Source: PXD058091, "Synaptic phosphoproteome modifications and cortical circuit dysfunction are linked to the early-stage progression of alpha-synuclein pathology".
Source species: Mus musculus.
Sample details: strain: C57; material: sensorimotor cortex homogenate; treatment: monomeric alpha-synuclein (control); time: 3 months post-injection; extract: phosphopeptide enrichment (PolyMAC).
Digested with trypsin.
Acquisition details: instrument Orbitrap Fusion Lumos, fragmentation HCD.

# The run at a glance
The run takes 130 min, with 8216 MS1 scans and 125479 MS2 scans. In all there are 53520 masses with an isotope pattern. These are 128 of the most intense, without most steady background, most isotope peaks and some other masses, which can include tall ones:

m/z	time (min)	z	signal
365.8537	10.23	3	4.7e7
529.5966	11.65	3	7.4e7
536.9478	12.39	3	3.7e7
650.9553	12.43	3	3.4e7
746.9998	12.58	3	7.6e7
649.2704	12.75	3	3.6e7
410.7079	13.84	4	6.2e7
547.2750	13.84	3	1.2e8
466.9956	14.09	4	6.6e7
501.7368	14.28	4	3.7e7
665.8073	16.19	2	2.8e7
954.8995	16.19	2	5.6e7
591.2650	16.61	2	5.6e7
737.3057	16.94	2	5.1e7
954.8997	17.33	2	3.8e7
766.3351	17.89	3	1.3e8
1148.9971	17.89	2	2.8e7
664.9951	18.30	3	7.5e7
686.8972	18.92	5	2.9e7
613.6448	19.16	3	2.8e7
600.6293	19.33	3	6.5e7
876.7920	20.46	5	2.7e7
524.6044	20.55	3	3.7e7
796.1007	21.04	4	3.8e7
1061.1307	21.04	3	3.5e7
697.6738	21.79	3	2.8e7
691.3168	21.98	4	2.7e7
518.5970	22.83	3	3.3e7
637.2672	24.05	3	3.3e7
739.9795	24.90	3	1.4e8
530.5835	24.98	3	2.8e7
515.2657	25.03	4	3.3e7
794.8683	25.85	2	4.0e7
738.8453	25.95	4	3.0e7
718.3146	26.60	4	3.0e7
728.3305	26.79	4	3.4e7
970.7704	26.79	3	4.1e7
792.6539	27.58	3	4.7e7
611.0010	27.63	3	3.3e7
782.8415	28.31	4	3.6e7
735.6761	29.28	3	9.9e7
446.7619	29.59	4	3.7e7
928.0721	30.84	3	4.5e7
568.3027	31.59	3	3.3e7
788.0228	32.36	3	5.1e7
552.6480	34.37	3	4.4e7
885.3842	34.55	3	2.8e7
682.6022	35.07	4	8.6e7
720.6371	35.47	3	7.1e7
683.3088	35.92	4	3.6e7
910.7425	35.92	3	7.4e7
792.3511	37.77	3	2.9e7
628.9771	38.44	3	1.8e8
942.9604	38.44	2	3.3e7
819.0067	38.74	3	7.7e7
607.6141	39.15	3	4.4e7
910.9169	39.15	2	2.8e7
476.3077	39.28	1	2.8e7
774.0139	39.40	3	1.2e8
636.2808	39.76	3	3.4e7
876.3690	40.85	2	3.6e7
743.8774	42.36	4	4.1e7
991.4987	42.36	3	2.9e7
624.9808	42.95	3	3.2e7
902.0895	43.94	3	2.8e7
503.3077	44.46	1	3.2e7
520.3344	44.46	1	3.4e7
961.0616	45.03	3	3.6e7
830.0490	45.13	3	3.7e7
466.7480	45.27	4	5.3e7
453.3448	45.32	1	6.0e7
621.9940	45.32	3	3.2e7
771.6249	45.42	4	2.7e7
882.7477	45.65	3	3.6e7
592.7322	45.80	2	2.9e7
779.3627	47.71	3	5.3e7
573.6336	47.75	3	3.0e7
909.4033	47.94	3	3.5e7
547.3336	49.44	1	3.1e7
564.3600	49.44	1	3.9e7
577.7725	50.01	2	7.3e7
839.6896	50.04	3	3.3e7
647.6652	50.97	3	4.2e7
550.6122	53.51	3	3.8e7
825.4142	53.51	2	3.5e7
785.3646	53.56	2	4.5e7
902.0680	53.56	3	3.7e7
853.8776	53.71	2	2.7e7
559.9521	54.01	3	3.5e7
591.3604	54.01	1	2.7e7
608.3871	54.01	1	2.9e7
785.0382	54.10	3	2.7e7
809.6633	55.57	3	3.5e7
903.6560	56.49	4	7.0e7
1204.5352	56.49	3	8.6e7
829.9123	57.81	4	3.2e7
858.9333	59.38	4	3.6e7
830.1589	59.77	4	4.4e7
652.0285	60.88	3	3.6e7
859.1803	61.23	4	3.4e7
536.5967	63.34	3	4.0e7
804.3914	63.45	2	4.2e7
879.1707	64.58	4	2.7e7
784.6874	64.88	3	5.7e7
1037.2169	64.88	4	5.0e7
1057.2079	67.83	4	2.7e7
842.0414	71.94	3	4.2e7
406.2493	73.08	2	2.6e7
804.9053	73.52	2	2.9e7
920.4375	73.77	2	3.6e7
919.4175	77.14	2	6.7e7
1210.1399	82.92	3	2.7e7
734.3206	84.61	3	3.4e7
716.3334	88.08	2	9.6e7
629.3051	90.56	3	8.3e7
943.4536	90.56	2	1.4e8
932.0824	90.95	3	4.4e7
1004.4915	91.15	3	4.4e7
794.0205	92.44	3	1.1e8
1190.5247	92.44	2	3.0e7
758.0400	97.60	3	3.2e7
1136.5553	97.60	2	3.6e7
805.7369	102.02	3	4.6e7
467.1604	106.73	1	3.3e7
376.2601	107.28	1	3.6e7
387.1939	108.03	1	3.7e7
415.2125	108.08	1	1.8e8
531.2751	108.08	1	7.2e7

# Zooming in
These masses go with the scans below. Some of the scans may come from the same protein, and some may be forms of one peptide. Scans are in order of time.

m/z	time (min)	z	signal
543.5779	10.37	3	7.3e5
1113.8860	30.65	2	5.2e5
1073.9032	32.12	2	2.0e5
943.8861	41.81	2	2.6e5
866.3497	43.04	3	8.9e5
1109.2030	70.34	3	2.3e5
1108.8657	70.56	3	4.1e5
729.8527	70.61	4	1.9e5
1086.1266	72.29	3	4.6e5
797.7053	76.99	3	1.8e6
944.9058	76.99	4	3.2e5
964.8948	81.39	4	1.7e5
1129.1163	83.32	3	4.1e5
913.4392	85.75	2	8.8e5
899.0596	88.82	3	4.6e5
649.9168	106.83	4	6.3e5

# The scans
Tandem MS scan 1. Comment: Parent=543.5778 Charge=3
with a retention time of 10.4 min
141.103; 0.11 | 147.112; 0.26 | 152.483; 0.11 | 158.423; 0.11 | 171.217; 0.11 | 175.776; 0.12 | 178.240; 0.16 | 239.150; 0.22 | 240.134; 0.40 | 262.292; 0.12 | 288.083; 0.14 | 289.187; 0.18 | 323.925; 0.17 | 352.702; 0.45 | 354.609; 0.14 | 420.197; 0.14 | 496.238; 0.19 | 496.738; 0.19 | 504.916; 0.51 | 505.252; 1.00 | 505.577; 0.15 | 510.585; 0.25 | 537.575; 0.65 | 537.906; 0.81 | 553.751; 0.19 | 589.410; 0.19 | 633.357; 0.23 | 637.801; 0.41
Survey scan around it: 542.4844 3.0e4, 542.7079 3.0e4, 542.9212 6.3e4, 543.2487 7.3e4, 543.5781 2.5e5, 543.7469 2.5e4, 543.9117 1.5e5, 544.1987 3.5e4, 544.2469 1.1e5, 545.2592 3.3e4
Assigned peaks: y1+ +K = 147.112 | y3+ +AA = 289.187 | y6+ +KSE = 633.357 | y7++ +A = 352.702 | y10++ +GDD = 496.238 | y11++ +D = 553.751 | y13-H3PO4++ = 637.801 | b2-H2O+ = 239.150 | b2-NH3+ = 240.134 | precursor-H2O+++ = 537.575 | precursor-NH3+++ = 537.906 | int(DGD) = 288.083 | y10++ isotope = 496.738
Peptide call: QKS(ph)VDGDDAKSEAAK (confidence 99%)
Source protein: Synaptotagmin-6 (Syt6, Q9R0N8)

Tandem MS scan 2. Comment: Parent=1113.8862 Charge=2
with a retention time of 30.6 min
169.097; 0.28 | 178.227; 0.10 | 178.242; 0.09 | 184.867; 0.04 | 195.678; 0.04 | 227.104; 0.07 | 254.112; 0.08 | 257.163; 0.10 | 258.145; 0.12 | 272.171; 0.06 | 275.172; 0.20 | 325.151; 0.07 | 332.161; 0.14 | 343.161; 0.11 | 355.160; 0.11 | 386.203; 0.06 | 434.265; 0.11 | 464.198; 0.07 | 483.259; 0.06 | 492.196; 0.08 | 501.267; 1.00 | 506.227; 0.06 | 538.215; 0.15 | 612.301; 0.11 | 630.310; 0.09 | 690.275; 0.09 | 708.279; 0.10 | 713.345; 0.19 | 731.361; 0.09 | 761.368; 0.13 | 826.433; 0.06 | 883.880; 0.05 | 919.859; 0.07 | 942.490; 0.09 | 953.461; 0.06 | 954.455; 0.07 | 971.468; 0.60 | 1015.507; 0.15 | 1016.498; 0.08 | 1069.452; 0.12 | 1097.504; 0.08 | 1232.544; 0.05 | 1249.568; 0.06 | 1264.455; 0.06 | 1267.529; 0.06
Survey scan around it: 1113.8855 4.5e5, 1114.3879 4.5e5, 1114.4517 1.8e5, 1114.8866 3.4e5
Assigned peaks: y2+ +QK = 275.172 | y4+ +PE = 501.267 | y5+ +E = 630.310 | b4+ = 343.161 | b5+ +Y = 506.227 | y2-H2O+ = 257.163 | y2-NH3+ = 258.145 | y3-H2O+ = 386.203 | y4-H2O+ = 483.259 | y5-H2O+ = 612.301 | y6-H3PO4+ = 713.345 | y7-H3PO4+ = 826.433 | b3-H2O+ = 254.112 | b4-H2O+ = 325.151 | int(PAY) = 332.161 | int(PEQ) = 355.160
Peptide call: SSPAYC(cam)TS(ph)S(ph)SDIT(ph)EPEQK (confidence 10%); alternatively SSPAYC(cam)T(ph)S(ph)SSDIT(ph)EPEQK (confidence 10%); alternatively SSPAYC(cam)TS(ph)SS(ph)DIT(ph)EPEQK (confidence 10%); alternatively SSPAYC(cam)T(ph)SS(ph)SDIT(ph)EPEQK (confidence 10%)
Source protein: Ras/Rap GTPase-activating protein SynGAP (Syngap1, F6SEU4), if the peptide is right

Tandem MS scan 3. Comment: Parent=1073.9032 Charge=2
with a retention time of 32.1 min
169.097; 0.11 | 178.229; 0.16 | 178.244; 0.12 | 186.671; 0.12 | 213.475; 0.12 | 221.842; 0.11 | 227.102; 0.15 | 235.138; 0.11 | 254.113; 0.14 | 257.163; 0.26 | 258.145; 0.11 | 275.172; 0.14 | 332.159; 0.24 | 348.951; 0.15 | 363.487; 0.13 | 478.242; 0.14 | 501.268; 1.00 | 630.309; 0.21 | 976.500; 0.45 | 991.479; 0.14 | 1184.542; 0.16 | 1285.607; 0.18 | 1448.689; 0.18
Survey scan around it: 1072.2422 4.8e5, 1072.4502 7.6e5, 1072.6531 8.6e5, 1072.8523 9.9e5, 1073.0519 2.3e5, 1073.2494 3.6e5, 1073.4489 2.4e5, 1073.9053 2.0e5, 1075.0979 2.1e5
Assigned peaks: y2+ +QK = 275.172 | y4+ +PE = 501.268 | y5+ +E = 630.309 | y2-H2O+ = 257.163 | y2-NH3+ = 258.145 | b3-H3PO4+ = 254.113 | int(PAY) = 332.159
Peptide call: SS(ph)PAYC(cam)TSSS(ph)DITEPEQK (confidence 10%); alternatively SS(ph)PAYC(cam)TSS(ph)SDITEPEQK (confidence 10%); alternatively SS(ph)PAYC(cam)TS(ph)SSDITEPEQK (confidence 5%)
Source protein: Ras/Rap GTPase-activating protein SynGAP (Syngap1, F6SEU4), if the peptide is right

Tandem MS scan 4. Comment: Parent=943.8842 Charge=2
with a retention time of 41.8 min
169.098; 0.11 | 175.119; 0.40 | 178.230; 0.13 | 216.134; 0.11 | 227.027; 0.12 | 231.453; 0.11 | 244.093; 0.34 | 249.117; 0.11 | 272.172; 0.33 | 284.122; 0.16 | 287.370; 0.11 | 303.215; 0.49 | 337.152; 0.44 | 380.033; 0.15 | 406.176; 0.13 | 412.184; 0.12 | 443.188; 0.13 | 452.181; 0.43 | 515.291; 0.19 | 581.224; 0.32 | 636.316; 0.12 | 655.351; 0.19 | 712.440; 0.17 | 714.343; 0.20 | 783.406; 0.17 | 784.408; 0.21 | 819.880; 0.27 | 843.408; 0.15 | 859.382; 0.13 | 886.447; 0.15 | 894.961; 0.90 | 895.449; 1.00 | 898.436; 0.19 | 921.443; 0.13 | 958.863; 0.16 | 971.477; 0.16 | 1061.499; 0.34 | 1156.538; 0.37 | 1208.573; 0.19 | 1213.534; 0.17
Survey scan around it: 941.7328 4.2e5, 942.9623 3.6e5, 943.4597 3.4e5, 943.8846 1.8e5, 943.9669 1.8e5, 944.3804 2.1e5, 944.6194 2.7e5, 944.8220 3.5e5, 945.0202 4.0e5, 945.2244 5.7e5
Assigned peaks: y1+ +R = 175.119 | y2+ +K = 303.215 | y4+ +PD = 515.291 | b3+ +(pyro)-QPQ = 337.152 | b4+ +D = 452.181 | b5+ +E = 581.224 | y6-H3PO4+ = 655.351 | y7-H3PO4+ = 783.406 | y8-H3PO4+ = 898.436 | y9-H3PO4+ = 1061.499 | y10-H3PO4+ = 1208.573
Peptide call: (pyro)-QPQDEFYDQAS(ph)PDKR (confidence 99%)
Source protein: Protocadherin 9 (Pcdh9, F8VPK8)

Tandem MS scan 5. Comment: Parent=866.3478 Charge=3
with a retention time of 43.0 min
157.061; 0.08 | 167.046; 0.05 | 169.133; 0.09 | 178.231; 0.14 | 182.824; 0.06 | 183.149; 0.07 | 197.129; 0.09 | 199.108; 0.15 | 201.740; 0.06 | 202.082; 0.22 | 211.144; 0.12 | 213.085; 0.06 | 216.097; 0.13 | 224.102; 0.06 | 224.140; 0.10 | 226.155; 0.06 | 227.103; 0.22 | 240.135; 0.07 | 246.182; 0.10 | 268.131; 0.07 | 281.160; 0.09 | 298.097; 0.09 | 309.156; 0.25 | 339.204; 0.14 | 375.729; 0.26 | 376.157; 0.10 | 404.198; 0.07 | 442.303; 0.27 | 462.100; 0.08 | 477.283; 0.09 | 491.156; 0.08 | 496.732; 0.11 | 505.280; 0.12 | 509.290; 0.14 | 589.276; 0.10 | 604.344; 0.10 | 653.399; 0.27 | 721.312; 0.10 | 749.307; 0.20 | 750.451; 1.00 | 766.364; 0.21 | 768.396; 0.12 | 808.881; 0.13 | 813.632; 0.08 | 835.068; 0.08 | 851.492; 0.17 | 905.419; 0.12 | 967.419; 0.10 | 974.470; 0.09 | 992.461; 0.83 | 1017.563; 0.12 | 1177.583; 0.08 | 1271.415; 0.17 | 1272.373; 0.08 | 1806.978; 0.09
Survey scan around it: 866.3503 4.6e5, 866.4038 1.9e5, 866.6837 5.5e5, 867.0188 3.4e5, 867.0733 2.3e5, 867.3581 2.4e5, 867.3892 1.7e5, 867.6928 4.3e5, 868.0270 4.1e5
Assigned peaks: y2+ +VK = 246.182 | y4+ +PV = 442.303 | y6+ +PN = 653.399 | y7+ +P = 750.451 | y7++ = 375.729 | y8+ +T = 851.492 | b2+ +SN = 202.082 | y10-H3PO4++ = 509.290 | b11-H3PO4+ = 1271.415 | int(PPN) = 309.156 | int(QC(cam)DS) = 491.156 | int(PPNPV) = 505.280 | int(PPNPVV) = 604.344
Peptide call: SNS(ph)QC(cam)DSHDEEIS(ph)PTPPNPVVK (confidence 45%); alternatively SNSQC(cam)DS(ph)HDEEIS(ph)PTPPNPVVK (confidence 40%)
Source protein: cAMP-dependent protein kinase type I-beta regulatory subunit (Prkar1b, P12849)

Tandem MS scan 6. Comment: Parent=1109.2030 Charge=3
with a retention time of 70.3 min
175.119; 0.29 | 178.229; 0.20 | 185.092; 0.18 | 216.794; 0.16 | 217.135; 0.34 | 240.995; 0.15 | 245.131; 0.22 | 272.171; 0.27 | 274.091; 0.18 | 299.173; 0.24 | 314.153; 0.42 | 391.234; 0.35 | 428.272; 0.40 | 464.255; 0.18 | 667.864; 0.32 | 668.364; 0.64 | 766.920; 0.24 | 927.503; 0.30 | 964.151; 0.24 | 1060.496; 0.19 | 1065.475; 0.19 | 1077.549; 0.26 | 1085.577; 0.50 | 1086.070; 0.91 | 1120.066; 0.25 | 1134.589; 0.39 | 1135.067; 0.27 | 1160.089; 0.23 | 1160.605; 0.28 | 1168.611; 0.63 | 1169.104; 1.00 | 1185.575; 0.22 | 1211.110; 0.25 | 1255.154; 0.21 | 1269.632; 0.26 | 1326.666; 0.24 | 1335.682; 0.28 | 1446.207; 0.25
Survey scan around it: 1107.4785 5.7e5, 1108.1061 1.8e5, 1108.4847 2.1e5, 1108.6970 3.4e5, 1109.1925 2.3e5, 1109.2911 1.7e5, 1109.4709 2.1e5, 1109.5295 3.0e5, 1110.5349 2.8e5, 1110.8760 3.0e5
Assigned peaks: y1+ +R = 175.119 | y2+ +P = 272.171 | y3+ +R = 428.272 | y8+ = 927.503 | y8++ = 464.255 | y12++ = 667.864 | y14++ +PT = 766.920 | y21++ = 1085.577 | b2+ +ML = 245.131 | y22-H3PO4++ = 1120.066 | y23-H3PO4++ = 1168.611 | b3-H2O+ = 314.153 | a2+ = 217.135 | y12++ isotope = 668.364 | y21++ isotope = 1086.070 | y23-H3PO4++ isotope = 1169.104
Peptide call: MLSVQC(cam)ATPS(ph)PPTSPASPTPPVNPLSSDRPR at M+1 (confidence 75%); alternatively MLSVQC(cam)ATPSPPTSPAS(ph)PTPPVNPLSSDRPR at M+1 (confidence 5%)
Source protein: Pleckstrin homology domain-containing family A member 6 (Plekha6, Q7TQG1), if the peptide is right

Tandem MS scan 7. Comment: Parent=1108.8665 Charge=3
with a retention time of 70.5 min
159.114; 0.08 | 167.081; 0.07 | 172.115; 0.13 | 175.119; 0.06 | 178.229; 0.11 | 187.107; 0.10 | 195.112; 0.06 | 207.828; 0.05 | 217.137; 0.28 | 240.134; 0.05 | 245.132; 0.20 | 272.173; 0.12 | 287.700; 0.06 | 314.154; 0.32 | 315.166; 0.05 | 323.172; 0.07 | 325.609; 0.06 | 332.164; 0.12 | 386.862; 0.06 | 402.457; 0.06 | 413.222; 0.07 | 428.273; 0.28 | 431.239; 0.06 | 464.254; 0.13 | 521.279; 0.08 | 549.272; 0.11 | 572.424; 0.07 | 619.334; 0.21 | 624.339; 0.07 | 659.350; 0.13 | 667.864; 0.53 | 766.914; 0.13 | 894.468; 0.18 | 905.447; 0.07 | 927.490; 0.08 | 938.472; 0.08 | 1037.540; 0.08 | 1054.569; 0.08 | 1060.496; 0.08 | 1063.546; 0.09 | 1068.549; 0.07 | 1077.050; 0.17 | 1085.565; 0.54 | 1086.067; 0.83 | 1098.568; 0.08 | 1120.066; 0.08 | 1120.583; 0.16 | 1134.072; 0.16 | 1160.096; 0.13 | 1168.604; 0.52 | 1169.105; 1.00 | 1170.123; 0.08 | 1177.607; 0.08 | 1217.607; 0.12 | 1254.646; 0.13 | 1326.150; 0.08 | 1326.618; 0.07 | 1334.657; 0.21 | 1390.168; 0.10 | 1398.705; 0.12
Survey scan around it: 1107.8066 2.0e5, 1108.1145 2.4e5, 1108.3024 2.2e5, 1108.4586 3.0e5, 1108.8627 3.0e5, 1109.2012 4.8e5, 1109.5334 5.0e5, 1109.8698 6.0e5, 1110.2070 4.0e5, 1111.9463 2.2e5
Assigned peaks: y1+ +R = 175.119 | y2+ +P = 272.173 | y3+ +R = 428.273 | y8+ = 927.490 | y8++ = 464.254 | y9++ +N = 521.279 | y11++ +PV = 619.334 | y12++ +P = 667.864 | y14++ +PT = 766.914 | y17++ +PAS = 894.468 | y21++ = 1085.565 | y23++ +PS(ph) = 1217.607 | b2+ +ML = 245.132 | b3+ +S = 332.164 | b4+ +V = 431.239 | y12-NH3++ = 659.350 | y21-NH3++ = 1077.050 | y22-H3PO4++ = 1120.066 | y23-H3PO4++ = 1168.604 | y25-H3PO4++ = 1254.646 | y26-H3PO4++ = 1334.657 | y27-H3PO4++ = 1398.705 | b3-H2O+ = 314.154 | b4-H2O+ = 413.222 | a2+ = 217.137 | int(SV-CO) = 159.114 | int(SV) = 187.107 | int(PP) = 195.112 | int(SVQ) = 315.166 | y21++ isotope = 1086.067 | y23-H3PO4++ isotope = 1169.105
Peptide call: MLSVQC(cam)ATPS(ph)PPTSPASPTPPVNPLSSDRPR (confidence 95%)
Source protein: Pleckstrin homology domain-containing family A member 6 (Plekha6, Q7TQG1)

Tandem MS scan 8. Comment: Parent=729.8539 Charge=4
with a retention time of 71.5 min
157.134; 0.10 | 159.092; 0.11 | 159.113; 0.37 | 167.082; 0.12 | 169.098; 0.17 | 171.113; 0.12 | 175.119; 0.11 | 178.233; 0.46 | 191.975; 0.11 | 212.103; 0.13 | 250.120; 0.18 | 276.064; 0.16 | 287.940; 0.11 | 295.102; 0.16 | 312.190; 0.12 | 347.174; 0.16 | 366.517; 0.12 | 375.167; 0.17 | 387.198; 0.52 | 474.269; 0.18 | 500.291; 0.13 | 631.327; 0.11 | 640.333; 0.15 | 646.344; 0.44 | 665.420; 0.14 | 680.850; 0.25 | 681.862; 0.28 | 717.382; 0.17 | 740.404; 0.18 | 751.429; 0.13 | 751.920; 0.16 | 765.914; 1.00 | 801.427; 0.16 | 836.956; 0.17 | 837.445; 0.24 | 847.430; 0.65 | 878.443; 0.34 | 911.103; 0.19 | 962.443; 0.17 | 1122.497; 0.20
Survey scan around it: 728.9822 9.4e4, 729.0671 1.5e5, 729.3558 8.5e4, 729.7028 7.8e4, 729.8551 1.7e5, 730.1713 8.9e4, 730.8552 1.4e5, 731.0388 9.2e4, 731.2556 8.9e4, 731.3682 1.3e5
Assigned peaks: y1+ +R = 175.119 | y11++ = 646.344 | y12++ +A = 681.862 | y13++ +A = 717.382 | y14++ +P = 765.914 | y15++ +A = 801.427 | y16++ +A = 836.956 | b2-H3PO4+ = 169.098 | int(PGG) = 212.103 | int(AAPF) = 387.198
Peptide call: S(ph)VPGGKQYSMEAAPAAPFRPSQGFLSR (confidence 55%); alternatively SVPGGKQY(ph)SMEAAPAAPFRPSQGFLSR (confidence 25%); alternatively SVPGGKQYS(ph)MEAAPAAPFRPSQGFLSR (confidence 10%)
Source protein: Ras/Rap GTPase-activating protein SynGAP (Syngap1, F6SEU4)

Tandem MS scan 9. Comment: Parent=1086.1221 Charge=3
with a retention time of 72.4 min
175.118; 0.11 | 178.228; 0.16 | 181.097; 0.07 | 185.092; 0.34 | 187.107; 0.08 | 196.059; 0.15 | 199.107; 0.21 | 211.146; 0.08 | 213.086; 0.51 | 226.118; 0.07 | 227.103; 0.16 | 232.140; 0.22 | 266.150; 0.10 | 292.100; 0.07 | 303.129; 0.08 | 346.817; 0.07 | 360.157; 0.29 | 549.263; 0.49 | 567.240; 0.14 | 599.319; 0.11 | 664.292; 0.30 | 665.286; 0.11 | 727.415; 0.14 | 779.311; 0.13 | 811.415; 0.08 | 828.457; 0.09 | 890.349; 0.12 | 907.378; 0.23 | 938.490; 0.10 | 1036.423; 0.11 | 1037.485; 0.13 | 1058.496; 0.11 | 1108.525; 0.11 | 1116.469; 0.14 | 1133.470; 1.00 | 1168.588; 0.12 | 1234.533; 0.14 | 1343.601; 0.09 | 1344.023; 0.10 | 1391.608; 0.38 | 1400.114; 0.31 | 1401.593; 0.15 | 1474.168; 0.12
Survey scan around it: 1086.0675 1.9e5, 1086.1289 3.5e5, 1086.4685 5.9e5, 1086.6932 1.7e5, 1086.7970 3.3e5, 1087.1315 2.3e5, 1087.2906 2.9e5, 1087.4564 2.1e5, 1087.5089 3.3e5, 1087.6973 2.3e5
Assigned peaks: y1+ +R = 175.118 | y2+ +G = 232.140 | y3++ +E = 181.097 | y5+ +TS = 549.263 | y6+ +D = 664.292 | y7+ +D = 779.311 | y8+ +Q = 907.378 | y9+ +E = 1036.423 | y10+ +P = 1133.470 | y10++ = 567.240 | y11+ +T = 1234.533 | b2+ +DP = 213.086 | b3+ +F = 360.157 | b10+ = 1168.588 | y8-NH3+ = 890.349 | y26-H3PO4++ = 1400.114 | a2+ = 185.092 | int(TP) = 199.107 | int(PE) = 227.103 | int(SNT) = 303.129
Peptide call: DPFPDVVRLEEQDS(ph)GGSNTPEQDDTSEGR (confidence 45%); alternatively DPFPDVVRLEEQDSGGS(ph)NTPEQDDTSEGR (confidence 30%); alternatively DPFPDVVRLEEQDSGGSNT(ph)PEQDDTSEGR (confidence 10%)
Source protein: Microtubule-associated serine/threonine-protein kinase 1 (Mast1, Q9R1L5)

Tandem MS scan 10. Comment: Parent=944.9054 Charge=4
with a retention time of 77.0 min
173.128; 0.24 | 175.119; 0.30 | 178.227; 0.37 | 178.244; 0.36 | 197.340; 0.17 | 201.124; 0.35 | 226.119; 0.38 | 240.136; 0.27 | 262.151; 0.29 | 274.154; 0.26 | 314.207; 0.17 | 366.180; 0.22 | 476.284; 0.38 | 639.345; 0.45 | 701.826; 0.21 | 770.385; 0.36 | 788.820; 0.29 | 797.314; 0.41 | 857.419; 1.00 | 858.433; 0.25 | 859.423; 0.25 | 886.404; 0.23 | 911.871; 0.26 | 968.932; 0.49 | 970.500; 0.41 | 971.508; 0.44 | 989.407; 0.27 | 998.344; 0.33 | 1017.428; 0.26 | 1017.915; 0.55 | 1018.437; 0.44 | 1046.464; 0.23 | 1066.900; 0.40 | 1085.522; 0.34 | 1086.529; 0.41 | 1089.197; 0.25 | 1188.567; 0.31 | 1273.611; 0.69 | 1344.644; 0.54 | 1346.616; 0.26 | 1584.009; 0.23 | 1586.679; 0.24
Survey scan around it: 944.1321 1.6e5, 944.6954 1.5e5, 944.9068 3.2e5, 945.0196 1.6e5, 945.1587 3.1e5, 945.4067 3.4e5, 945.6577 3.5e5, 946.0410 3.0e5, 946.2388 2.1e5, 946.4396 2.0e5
Assigned peaks: y1+ +R = 175.119 | y2+ +S = 262.151 | y4+ +TL = 476.284 | y5+ +Y = 639.345 | y6+ +M = 770.385 | y7+ +S = 857.419 | y8+ +I = 970.500 | y9+ +D = 1085.522 | y11+ +ST = 1273.611 | y12+ +A = 1344.644 | b10-H3PO4+ = 998.344 | b19-H3PO4++ = 911.871 | b22-H3PO4++ = 1017.428 | int(PGGPG) = 366.180 | y8+ isotope = 971.508 | y9+ isotope = 1086.529
Peptide call: SSSRGSS(ph)EAS(ph)PSRDASPGGPGGPGFASTDISMYTLSR (confidence 10%); alternatively SSSRGS(ph)SEAS(ph)PSRDASPGGPGGPGFASTDISMYTLSR (confidence 10%); alternatively S(ph)SSRGSSEAS(ph)PSRDASPGGPGGPGFASTDISMYTLSR (confidence 10%); alternatively SSS(ph)RGSSEAS(ph)PSRDASPGGPGGPGFASTDISMYTLSR (confidence 10%)
Source protein: Voltage-dependent calcium channel gamma-8 subunit (Cacng8, Q8VHW2), if the peptide is right

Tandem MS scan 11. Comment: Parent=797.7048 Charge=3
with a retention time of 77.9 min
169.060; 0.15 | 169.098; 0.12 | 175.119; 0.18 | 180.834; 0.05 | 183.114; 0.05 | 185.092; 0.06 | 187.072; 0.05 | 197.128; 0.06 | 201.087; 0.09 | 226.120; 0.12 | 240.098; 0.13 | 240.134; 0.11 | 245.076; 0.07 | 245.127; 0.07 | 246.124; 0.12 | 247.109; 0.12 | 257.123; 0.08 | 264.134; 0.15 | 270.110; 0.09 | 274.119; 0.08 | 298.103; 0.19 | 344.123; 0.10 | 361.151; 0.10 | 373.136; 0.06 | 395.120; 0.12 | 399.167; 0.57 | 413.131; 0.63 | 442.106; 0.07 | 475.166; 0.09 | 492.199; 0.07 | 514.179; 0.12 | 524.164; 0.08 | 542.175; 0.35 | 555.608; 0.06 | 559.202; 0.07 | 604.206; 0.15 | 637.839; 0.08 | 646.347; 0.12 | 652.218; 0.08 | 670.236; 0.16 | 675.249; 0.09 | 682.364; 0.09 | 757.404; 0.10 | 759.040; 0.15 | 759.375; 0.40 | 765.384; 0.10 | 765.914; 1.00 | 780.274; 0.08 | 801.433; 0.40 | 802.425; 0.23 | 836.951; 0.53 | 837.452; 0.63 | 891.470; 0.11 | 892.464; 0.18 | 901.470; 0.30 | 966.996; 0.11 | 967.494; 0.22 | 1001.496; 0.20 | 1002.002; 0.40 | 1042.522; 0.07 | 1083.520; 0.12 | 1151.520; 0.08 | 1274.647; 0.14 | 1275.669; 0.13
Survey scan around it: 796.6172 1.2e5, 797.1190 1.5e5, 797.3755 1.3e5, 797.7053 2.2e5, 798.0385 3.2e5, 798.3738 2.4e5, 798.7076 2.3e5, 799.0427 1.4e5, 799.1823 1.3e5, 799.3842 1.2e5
Assigned peaks: y1+ +R = 175.119 | y8+ = 891.470 | y11++ +PFR = 646.347 | y14++ +PAA = 765.914 | y15++ +A = 801.433 | y16++ +A = 836.951 | y17++ +E = 901.470 | y18++ +M = 966.996 | y2-NH3+ = 245.127 | y11-NH3++ = 637.839 | y14-NH3++ = 757.404 | y17-H2O++ = 892.464 | y19-H3PO4++ = 1001.496 | b2-H2O+ = 274.119 | b3-H3PO4+ = 361.151 | b3-NH3+ = 442.106 | a2+ = 264.134 | int(AAP) = 240.134 | y16++ isotope = 837.452 | y18++ isotope = 967.494 | y19-H3PO4++ isotope = 1002.002
Peptide call: QYS(ph)MEAAPAAPFRPSQGFLSR (confidence 90%)
Source protein: Ras/Rap GTPase-activating protein SynGAP (Syngap1, F6SEU4)

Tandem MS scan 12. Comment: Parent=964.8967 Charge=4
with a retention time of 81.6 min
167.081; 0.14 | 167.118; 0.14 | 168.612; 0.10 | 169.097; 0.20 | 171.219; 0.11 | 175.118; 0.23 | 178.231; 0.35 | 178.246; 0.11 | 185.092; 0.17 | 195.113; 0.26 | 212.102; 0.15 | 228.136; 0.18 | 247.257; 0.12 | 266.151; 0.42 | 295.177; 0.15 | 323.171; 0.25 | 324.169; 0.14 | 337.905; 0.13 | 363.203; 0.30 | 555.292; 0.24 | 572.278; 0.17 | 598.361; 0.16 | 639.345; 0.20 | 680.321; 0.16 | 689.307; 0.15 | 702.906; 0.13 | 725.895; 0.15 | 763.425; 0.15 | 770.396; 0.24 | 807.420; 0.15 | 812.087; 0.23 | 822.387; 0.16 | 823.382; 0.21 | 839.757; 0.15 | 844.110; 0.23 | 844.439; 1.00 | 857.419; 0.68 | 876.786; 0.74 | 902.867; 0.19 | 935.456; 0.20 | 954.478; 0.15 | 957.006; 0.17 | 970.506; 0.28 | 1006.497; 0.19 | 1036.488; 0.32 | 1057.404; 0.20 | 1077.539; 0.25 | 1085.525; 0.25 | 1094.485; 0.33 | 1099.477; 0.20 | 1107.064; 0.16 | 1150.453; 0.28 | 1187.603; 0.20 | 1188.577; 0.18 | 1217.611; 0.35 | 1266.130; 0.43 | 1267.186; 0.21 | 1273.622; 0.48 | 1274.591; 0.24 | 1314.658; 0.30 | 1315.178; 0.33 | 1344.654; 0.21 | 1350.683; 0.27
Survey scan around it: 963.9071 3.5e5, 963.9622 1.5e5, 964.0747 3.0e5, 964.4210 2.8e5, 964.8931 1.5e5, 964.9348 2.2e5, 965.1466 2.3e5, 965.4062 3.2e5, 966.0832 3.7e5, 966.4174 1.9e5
Assigned peaks: y1+ +R = 175.118 | y5+ = 639.345 | y6+ +M = 770.396 | y7+ +S = 857.419 | y8+ +I = 970.506 | y9+ +D = 1085.525 | y11+ +ST = 1273.622 | y12+ +A = 1344.654 | y15++ +PGF = 823.382 | b22-H3PO4++ = 1057.404
Peptide call: S(ph)S(ph)SRGSSEAS(ph)PSRDASPGGPGGPGFASTDISMYTLSR (confidence 15%); alternatively S(ph)SS(ph)RGSSEAS(ph)PSRDASPGGPGGPGFASTDISMYTLSR (confidence 15%); alternatively SS(ph)S(ph)RGSSEAS(ph)PSRDASPGGPGGPGFASTDISMYTLSR (confidence 10%); alternatively S(ph)S(ph)SRGSSEASPSRDAS(ph)PGGPGGPGFASTDISMYTLSR (confidence 10%)
Source protein: Voltage-dependent calcium channel gamma-8 subunit (Cacng8, Q8VHW2), if the peptide is right

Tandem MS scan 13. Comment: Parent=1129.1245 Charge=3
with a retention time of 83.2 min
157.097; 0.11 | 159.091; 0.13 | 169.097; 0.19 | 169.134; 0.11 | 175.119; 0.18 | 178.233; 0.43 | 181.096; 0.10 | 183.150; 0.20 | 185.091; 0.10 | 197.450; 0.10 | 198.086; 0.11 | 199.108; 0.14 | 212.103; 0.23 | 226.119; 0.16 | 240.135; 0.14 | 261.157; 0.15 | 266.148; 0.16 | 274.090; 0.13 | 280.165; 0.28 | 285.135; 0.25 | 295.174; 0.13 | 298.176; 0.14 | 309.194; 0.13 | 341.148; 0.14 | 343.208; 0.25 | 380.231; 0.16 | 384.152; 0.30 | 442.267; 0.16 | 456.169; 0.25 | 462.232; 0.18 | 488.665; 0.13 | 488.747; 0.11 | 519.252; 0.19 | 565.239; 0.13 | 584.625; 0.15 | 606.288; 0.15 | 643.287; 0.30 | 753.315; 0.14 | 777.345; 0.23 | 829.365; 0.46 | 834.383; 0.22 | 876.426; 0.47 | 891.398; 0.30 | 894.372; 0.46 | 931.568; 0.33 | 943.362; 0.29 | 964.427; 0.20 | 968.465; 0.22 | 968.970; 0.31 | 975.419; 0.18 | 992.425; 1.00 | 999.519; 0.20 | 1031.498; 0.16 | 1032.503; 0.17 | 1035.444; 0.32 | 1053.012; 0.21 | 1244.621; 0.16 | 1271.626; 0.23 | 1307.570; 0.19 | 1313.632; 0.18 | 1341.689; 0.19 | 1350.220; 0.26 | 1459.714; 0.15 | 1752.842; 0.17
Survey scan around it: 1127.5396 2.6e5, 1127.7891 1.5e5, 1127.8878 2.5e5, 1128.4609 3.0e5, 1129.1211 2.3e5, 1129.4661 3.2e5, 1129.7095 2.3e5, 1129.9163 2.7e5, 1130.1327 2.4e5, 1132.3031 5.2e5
Assigned peaks: y3+ +GGK = 261.157 | y6+ +GGS = 462.232 | y7+ +G = 519.252 | y8+ +S = 606.288 | y11+ +GGG = 777.345 | y12+ +G = 834.383 | y13+ +G = 891.398 | y15+ +GS = 1035.444 | b2+ +HF = 285.135 | b5+ +TEQ = 643.287 | b6+ +W = 829.365 | b7+ +Y = 992.425 | y25-H2O++ = 943.362 | imm W = 159.091
Peptide call: HFTEQWYPVT(ph)LPTGSGGS(ph)GGMGSGGGGGSGGGSGGK (confidence 20%); alternatively HFTEQWYPVTLPTGS(ph)GGS(ph)GGMGSGGGGGSGGGSGGK (confidence 20%); alternatively HFTEQWYPVT(ph)LPTGS(ph)GGSGGMGSGGGGGSGGGSGGK (confidence 15%); alternatively HFTEQWYPVTLPT(ph)GSGGS(ph)GGMGSGGGGGSGGGSGGK (confidence 15%)
Source protein: Ras/Rap GTPase-activating protein SynGAP (Syngap1, F6SEU4), if the peptide is right

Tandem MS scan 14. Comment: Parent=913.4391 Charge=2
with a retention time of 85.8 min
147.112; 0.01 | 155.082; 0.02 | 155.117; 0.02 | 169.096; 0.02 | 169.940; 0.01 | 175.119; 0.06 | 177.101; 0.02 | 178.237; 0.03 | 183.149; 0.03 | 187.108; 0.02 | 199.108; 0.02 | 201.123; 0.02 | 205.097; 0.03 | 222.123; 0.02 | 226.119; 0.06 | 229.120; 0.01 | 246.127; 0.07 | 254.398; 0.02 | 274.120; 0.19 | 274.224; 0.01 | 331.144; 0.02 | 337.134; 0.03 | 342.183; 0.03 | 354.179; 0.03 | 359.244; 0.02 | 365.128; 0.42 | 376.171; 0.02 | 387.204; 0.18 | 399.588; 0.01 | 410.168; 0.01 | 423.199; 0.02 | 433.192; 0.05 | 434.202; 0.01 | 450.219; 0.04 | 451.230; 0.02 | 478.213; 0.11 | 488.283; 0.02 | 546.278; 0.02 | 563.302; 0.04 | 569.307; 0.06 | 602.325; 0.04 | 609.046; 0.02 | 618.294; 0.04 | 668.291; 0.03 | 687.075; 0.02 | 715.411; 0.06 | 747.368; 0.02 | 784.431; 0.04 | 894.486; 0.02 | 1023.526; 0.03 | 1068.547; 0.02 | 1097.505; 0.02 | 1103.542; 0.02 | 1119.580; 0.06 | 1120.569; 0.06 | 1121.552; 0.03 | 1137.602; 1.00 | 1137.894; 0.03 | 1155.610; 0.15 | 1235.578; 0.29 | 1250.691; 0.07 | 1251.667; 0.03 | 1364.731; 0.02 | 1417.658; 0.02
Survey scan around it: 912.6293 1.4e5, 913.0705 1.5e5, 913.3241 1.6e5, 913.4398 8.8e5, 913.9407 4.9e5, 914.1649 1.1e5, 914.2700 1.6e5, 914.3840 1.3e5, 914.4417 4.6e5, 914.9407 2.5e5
Assigned peaks: y1+ +R = 175.119 | y3+ +AI = 359.244 | y4+ +E = 488.283 | y5+ +N = 602.325 | y6+ +I = 715.411 | y10+ = 1235.578 | y10++ = 618.294 | b2+ +GF = 205.097 | b3+ +C(cam) = 365.128 | b4+ +L = 478.213 | y7-H3PO4+ = 784.431 | y7-NH3++ = 433.192 | y10-H3PO4+ = 1137.602 | y10-H3PO4++ = 569.307 | y11-H3PO4+ = 1250.691 | a2+ = 177.101 | a3+ = 337.134 | a4+ = 450.219 | int(PQ) = 226.119 | int(PQQ) = 354.179 | int(C(cam)LI) = 387.204
Peptide call: GFC(cam)LIPQQS(ph)INEAIR (confidence 99%)
Source protein: Glutamate receptor 1 (Gria1, P23818)

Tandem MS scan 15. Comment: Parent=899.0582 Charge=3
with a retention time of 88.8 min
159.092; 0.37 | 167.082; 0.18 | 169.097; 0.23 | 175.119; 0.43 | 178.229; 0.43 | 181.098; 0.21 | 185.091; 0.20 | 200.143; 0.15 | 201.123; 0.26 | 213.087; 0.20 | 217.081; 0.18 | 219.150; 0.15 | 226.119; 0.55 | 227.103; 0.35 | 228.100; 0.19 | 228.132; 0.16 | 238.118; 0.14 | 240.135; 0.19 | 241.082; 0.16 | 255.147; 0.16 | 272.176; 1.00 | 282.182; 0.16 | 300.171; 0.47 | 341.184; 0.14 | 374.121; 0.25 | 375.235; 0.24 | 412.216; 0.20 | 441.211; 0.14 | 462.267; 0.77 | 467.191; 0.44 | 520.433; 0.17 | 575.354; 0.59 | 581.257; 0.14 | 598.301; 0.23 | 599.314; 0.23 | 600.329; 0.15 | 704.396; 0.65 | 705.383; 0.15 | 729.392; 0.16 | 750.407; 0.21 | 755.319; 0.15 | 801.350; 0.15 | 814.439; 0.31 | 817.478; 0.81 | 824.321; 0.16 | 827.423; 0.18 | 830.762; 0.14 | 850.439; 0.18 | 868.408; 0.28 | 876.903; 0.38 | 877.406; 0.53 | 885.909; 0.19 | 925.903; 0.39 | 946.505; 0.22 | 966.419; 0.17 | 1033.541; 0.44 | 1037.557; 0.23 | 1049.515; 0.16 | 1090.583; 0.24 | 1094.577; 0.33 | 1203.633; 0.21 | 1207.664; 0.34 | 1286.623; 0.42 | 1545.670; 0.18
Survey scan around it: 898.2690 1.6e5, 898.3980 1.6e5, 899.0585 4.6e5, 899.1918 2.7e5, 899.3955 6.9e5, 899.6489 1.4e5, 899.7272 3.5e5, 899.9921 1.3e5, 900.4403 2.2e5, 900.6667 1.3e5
Assigned peaks: y1+ +R = 175.119 | y3+ +TV = 375.235 | y4+ +S = 462.267 | y5+ +L = 575.354 | y6+ +E = 704.396 | y7+ +L = 817.478 | y9+ +SE = 1033.541 | b2+ +WI = 300.171 | b7+ = 729.392 | a2+ = 272.176 | int(AAP) = 240.135 | imm W = 159.092
Peptide call: WILSSAAPQGSDS(ph)S(ph)DSELELSTVR (confidence 30%); alternatively WILSSAAPQGS(ph)DS(ph)SDSELELSTVR (confidence 25%); alternatively WILSSAAPQGS(ph)DSS(ph)DSELELSTVR (confidence 20%)
Source protein: Calsenilin (Kcnip3, Q9QXT8), if the peptide is right

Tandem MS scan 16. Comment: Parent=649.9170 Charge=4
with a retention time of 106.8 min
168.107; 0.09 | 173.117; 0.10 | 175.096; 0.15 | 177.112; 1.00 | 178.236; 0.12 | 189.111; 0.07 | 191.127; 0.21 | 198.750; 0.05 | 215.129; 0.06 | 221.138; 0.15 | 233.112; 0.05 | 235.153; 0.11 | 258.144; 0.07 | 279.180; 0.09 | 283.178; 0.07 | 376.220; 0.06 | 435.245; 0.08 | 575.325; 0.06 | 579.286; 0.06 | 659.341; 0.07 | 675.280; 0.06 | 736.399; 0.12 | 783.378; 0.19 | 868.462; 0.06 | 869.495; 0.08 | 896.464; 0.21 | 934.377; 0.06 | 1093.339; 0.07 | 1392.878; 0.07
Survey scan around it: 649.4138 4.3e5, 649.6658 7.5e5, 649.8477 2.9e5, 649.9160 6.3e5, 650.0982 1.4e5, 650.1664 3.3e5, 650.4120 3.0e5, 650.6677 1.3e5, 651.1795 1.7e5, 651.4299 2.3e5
Assigned peaks: no ion series assigned
Peptide call: unidentified

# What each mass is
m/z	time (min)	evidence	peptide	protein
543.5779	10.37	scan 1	QKS(ph)VDGDDAKSEAAK	Syt6
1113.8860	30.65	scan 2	SSPAYC(cam)TS(ph)S(ph)SDIT(ph)EPEQK (only a guess)	Syngap1, if the peptide is right
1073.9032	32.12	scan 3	SS(ph)PAYC(cam)TSSS(ph)DITEPEQK (only a guess)	Syngap1, if the peptide is right
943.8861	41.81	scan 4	(pyro)-QPQDEFYDQAS(ph)PDKR	Pcdh9
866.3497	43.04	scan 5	SNS(ph)QC(cam)DSHDEEIS(ph)PTPPNPVVK (site uncertain)	Prkar1b
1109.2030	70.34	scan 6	MLSVQC(cam)ATPS(ph)PPTSPASPTPPVNPLSSDRPR at M+1 (uncertain)	Plekha6, if the peptide is right
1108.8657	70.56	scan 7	MLSVQC(cam)ATPS(ph)PPTSPASPTPPVNPLSSDRPR	Plekha6
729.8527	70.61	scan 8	S(ph)VPGGKQYSMEAAPAAPFRPSQGFLSR (site uncertain)	Syngap1
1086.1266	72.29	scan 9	DPFPDVVRLEEQDS(ph)GGSNTPEQDDTSEGR (site uncertain)	Mast1
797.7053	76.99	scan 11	QYS(ph)MEAAPAAPFRPSQGFLSR	Syngap1
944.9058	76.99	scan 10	SSSRGSS(ph)EAS(ph)PSRDASPGGPGGPGFASTDISMYTLSR (only a guess)	Cacng8, if the peptide is right
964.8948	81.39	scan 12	S(ph)S(ph)SRGSSEAS(ph)PSRDASPGGPGGPGFASTDISMYTLSR (only a guess)	Cacng8, if the peptide is right
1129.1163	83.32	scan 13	HFTEQWYPVT(ph)LPTGSGGS(ph)GGMGSGGGGGSGGGSGGK (only a guess)	Syngap1, if the peptide is right
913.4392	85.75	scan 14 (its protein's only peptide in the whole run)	GFC(cam)LIPQQS(ph)INEAIR	Gria1 (rests on one peptide)
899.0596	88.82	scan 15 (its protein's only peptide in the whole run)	WILSSAAPQGSDS(ph)S(ph)DSELELSTVR (only a guess)	Kcnip3, if the peptide is right (rests on one peptide)
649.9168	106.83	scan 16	unknown	-

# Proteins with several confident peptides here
- Scans 8 and 11: 2 peptides of Ras/Rap GTPase-activating protein SynGAP (Syngap1, F6SEU4). These scans cover residues 109-135 of its 1340 residues. Scans 2, 3 and 13 may belong here too.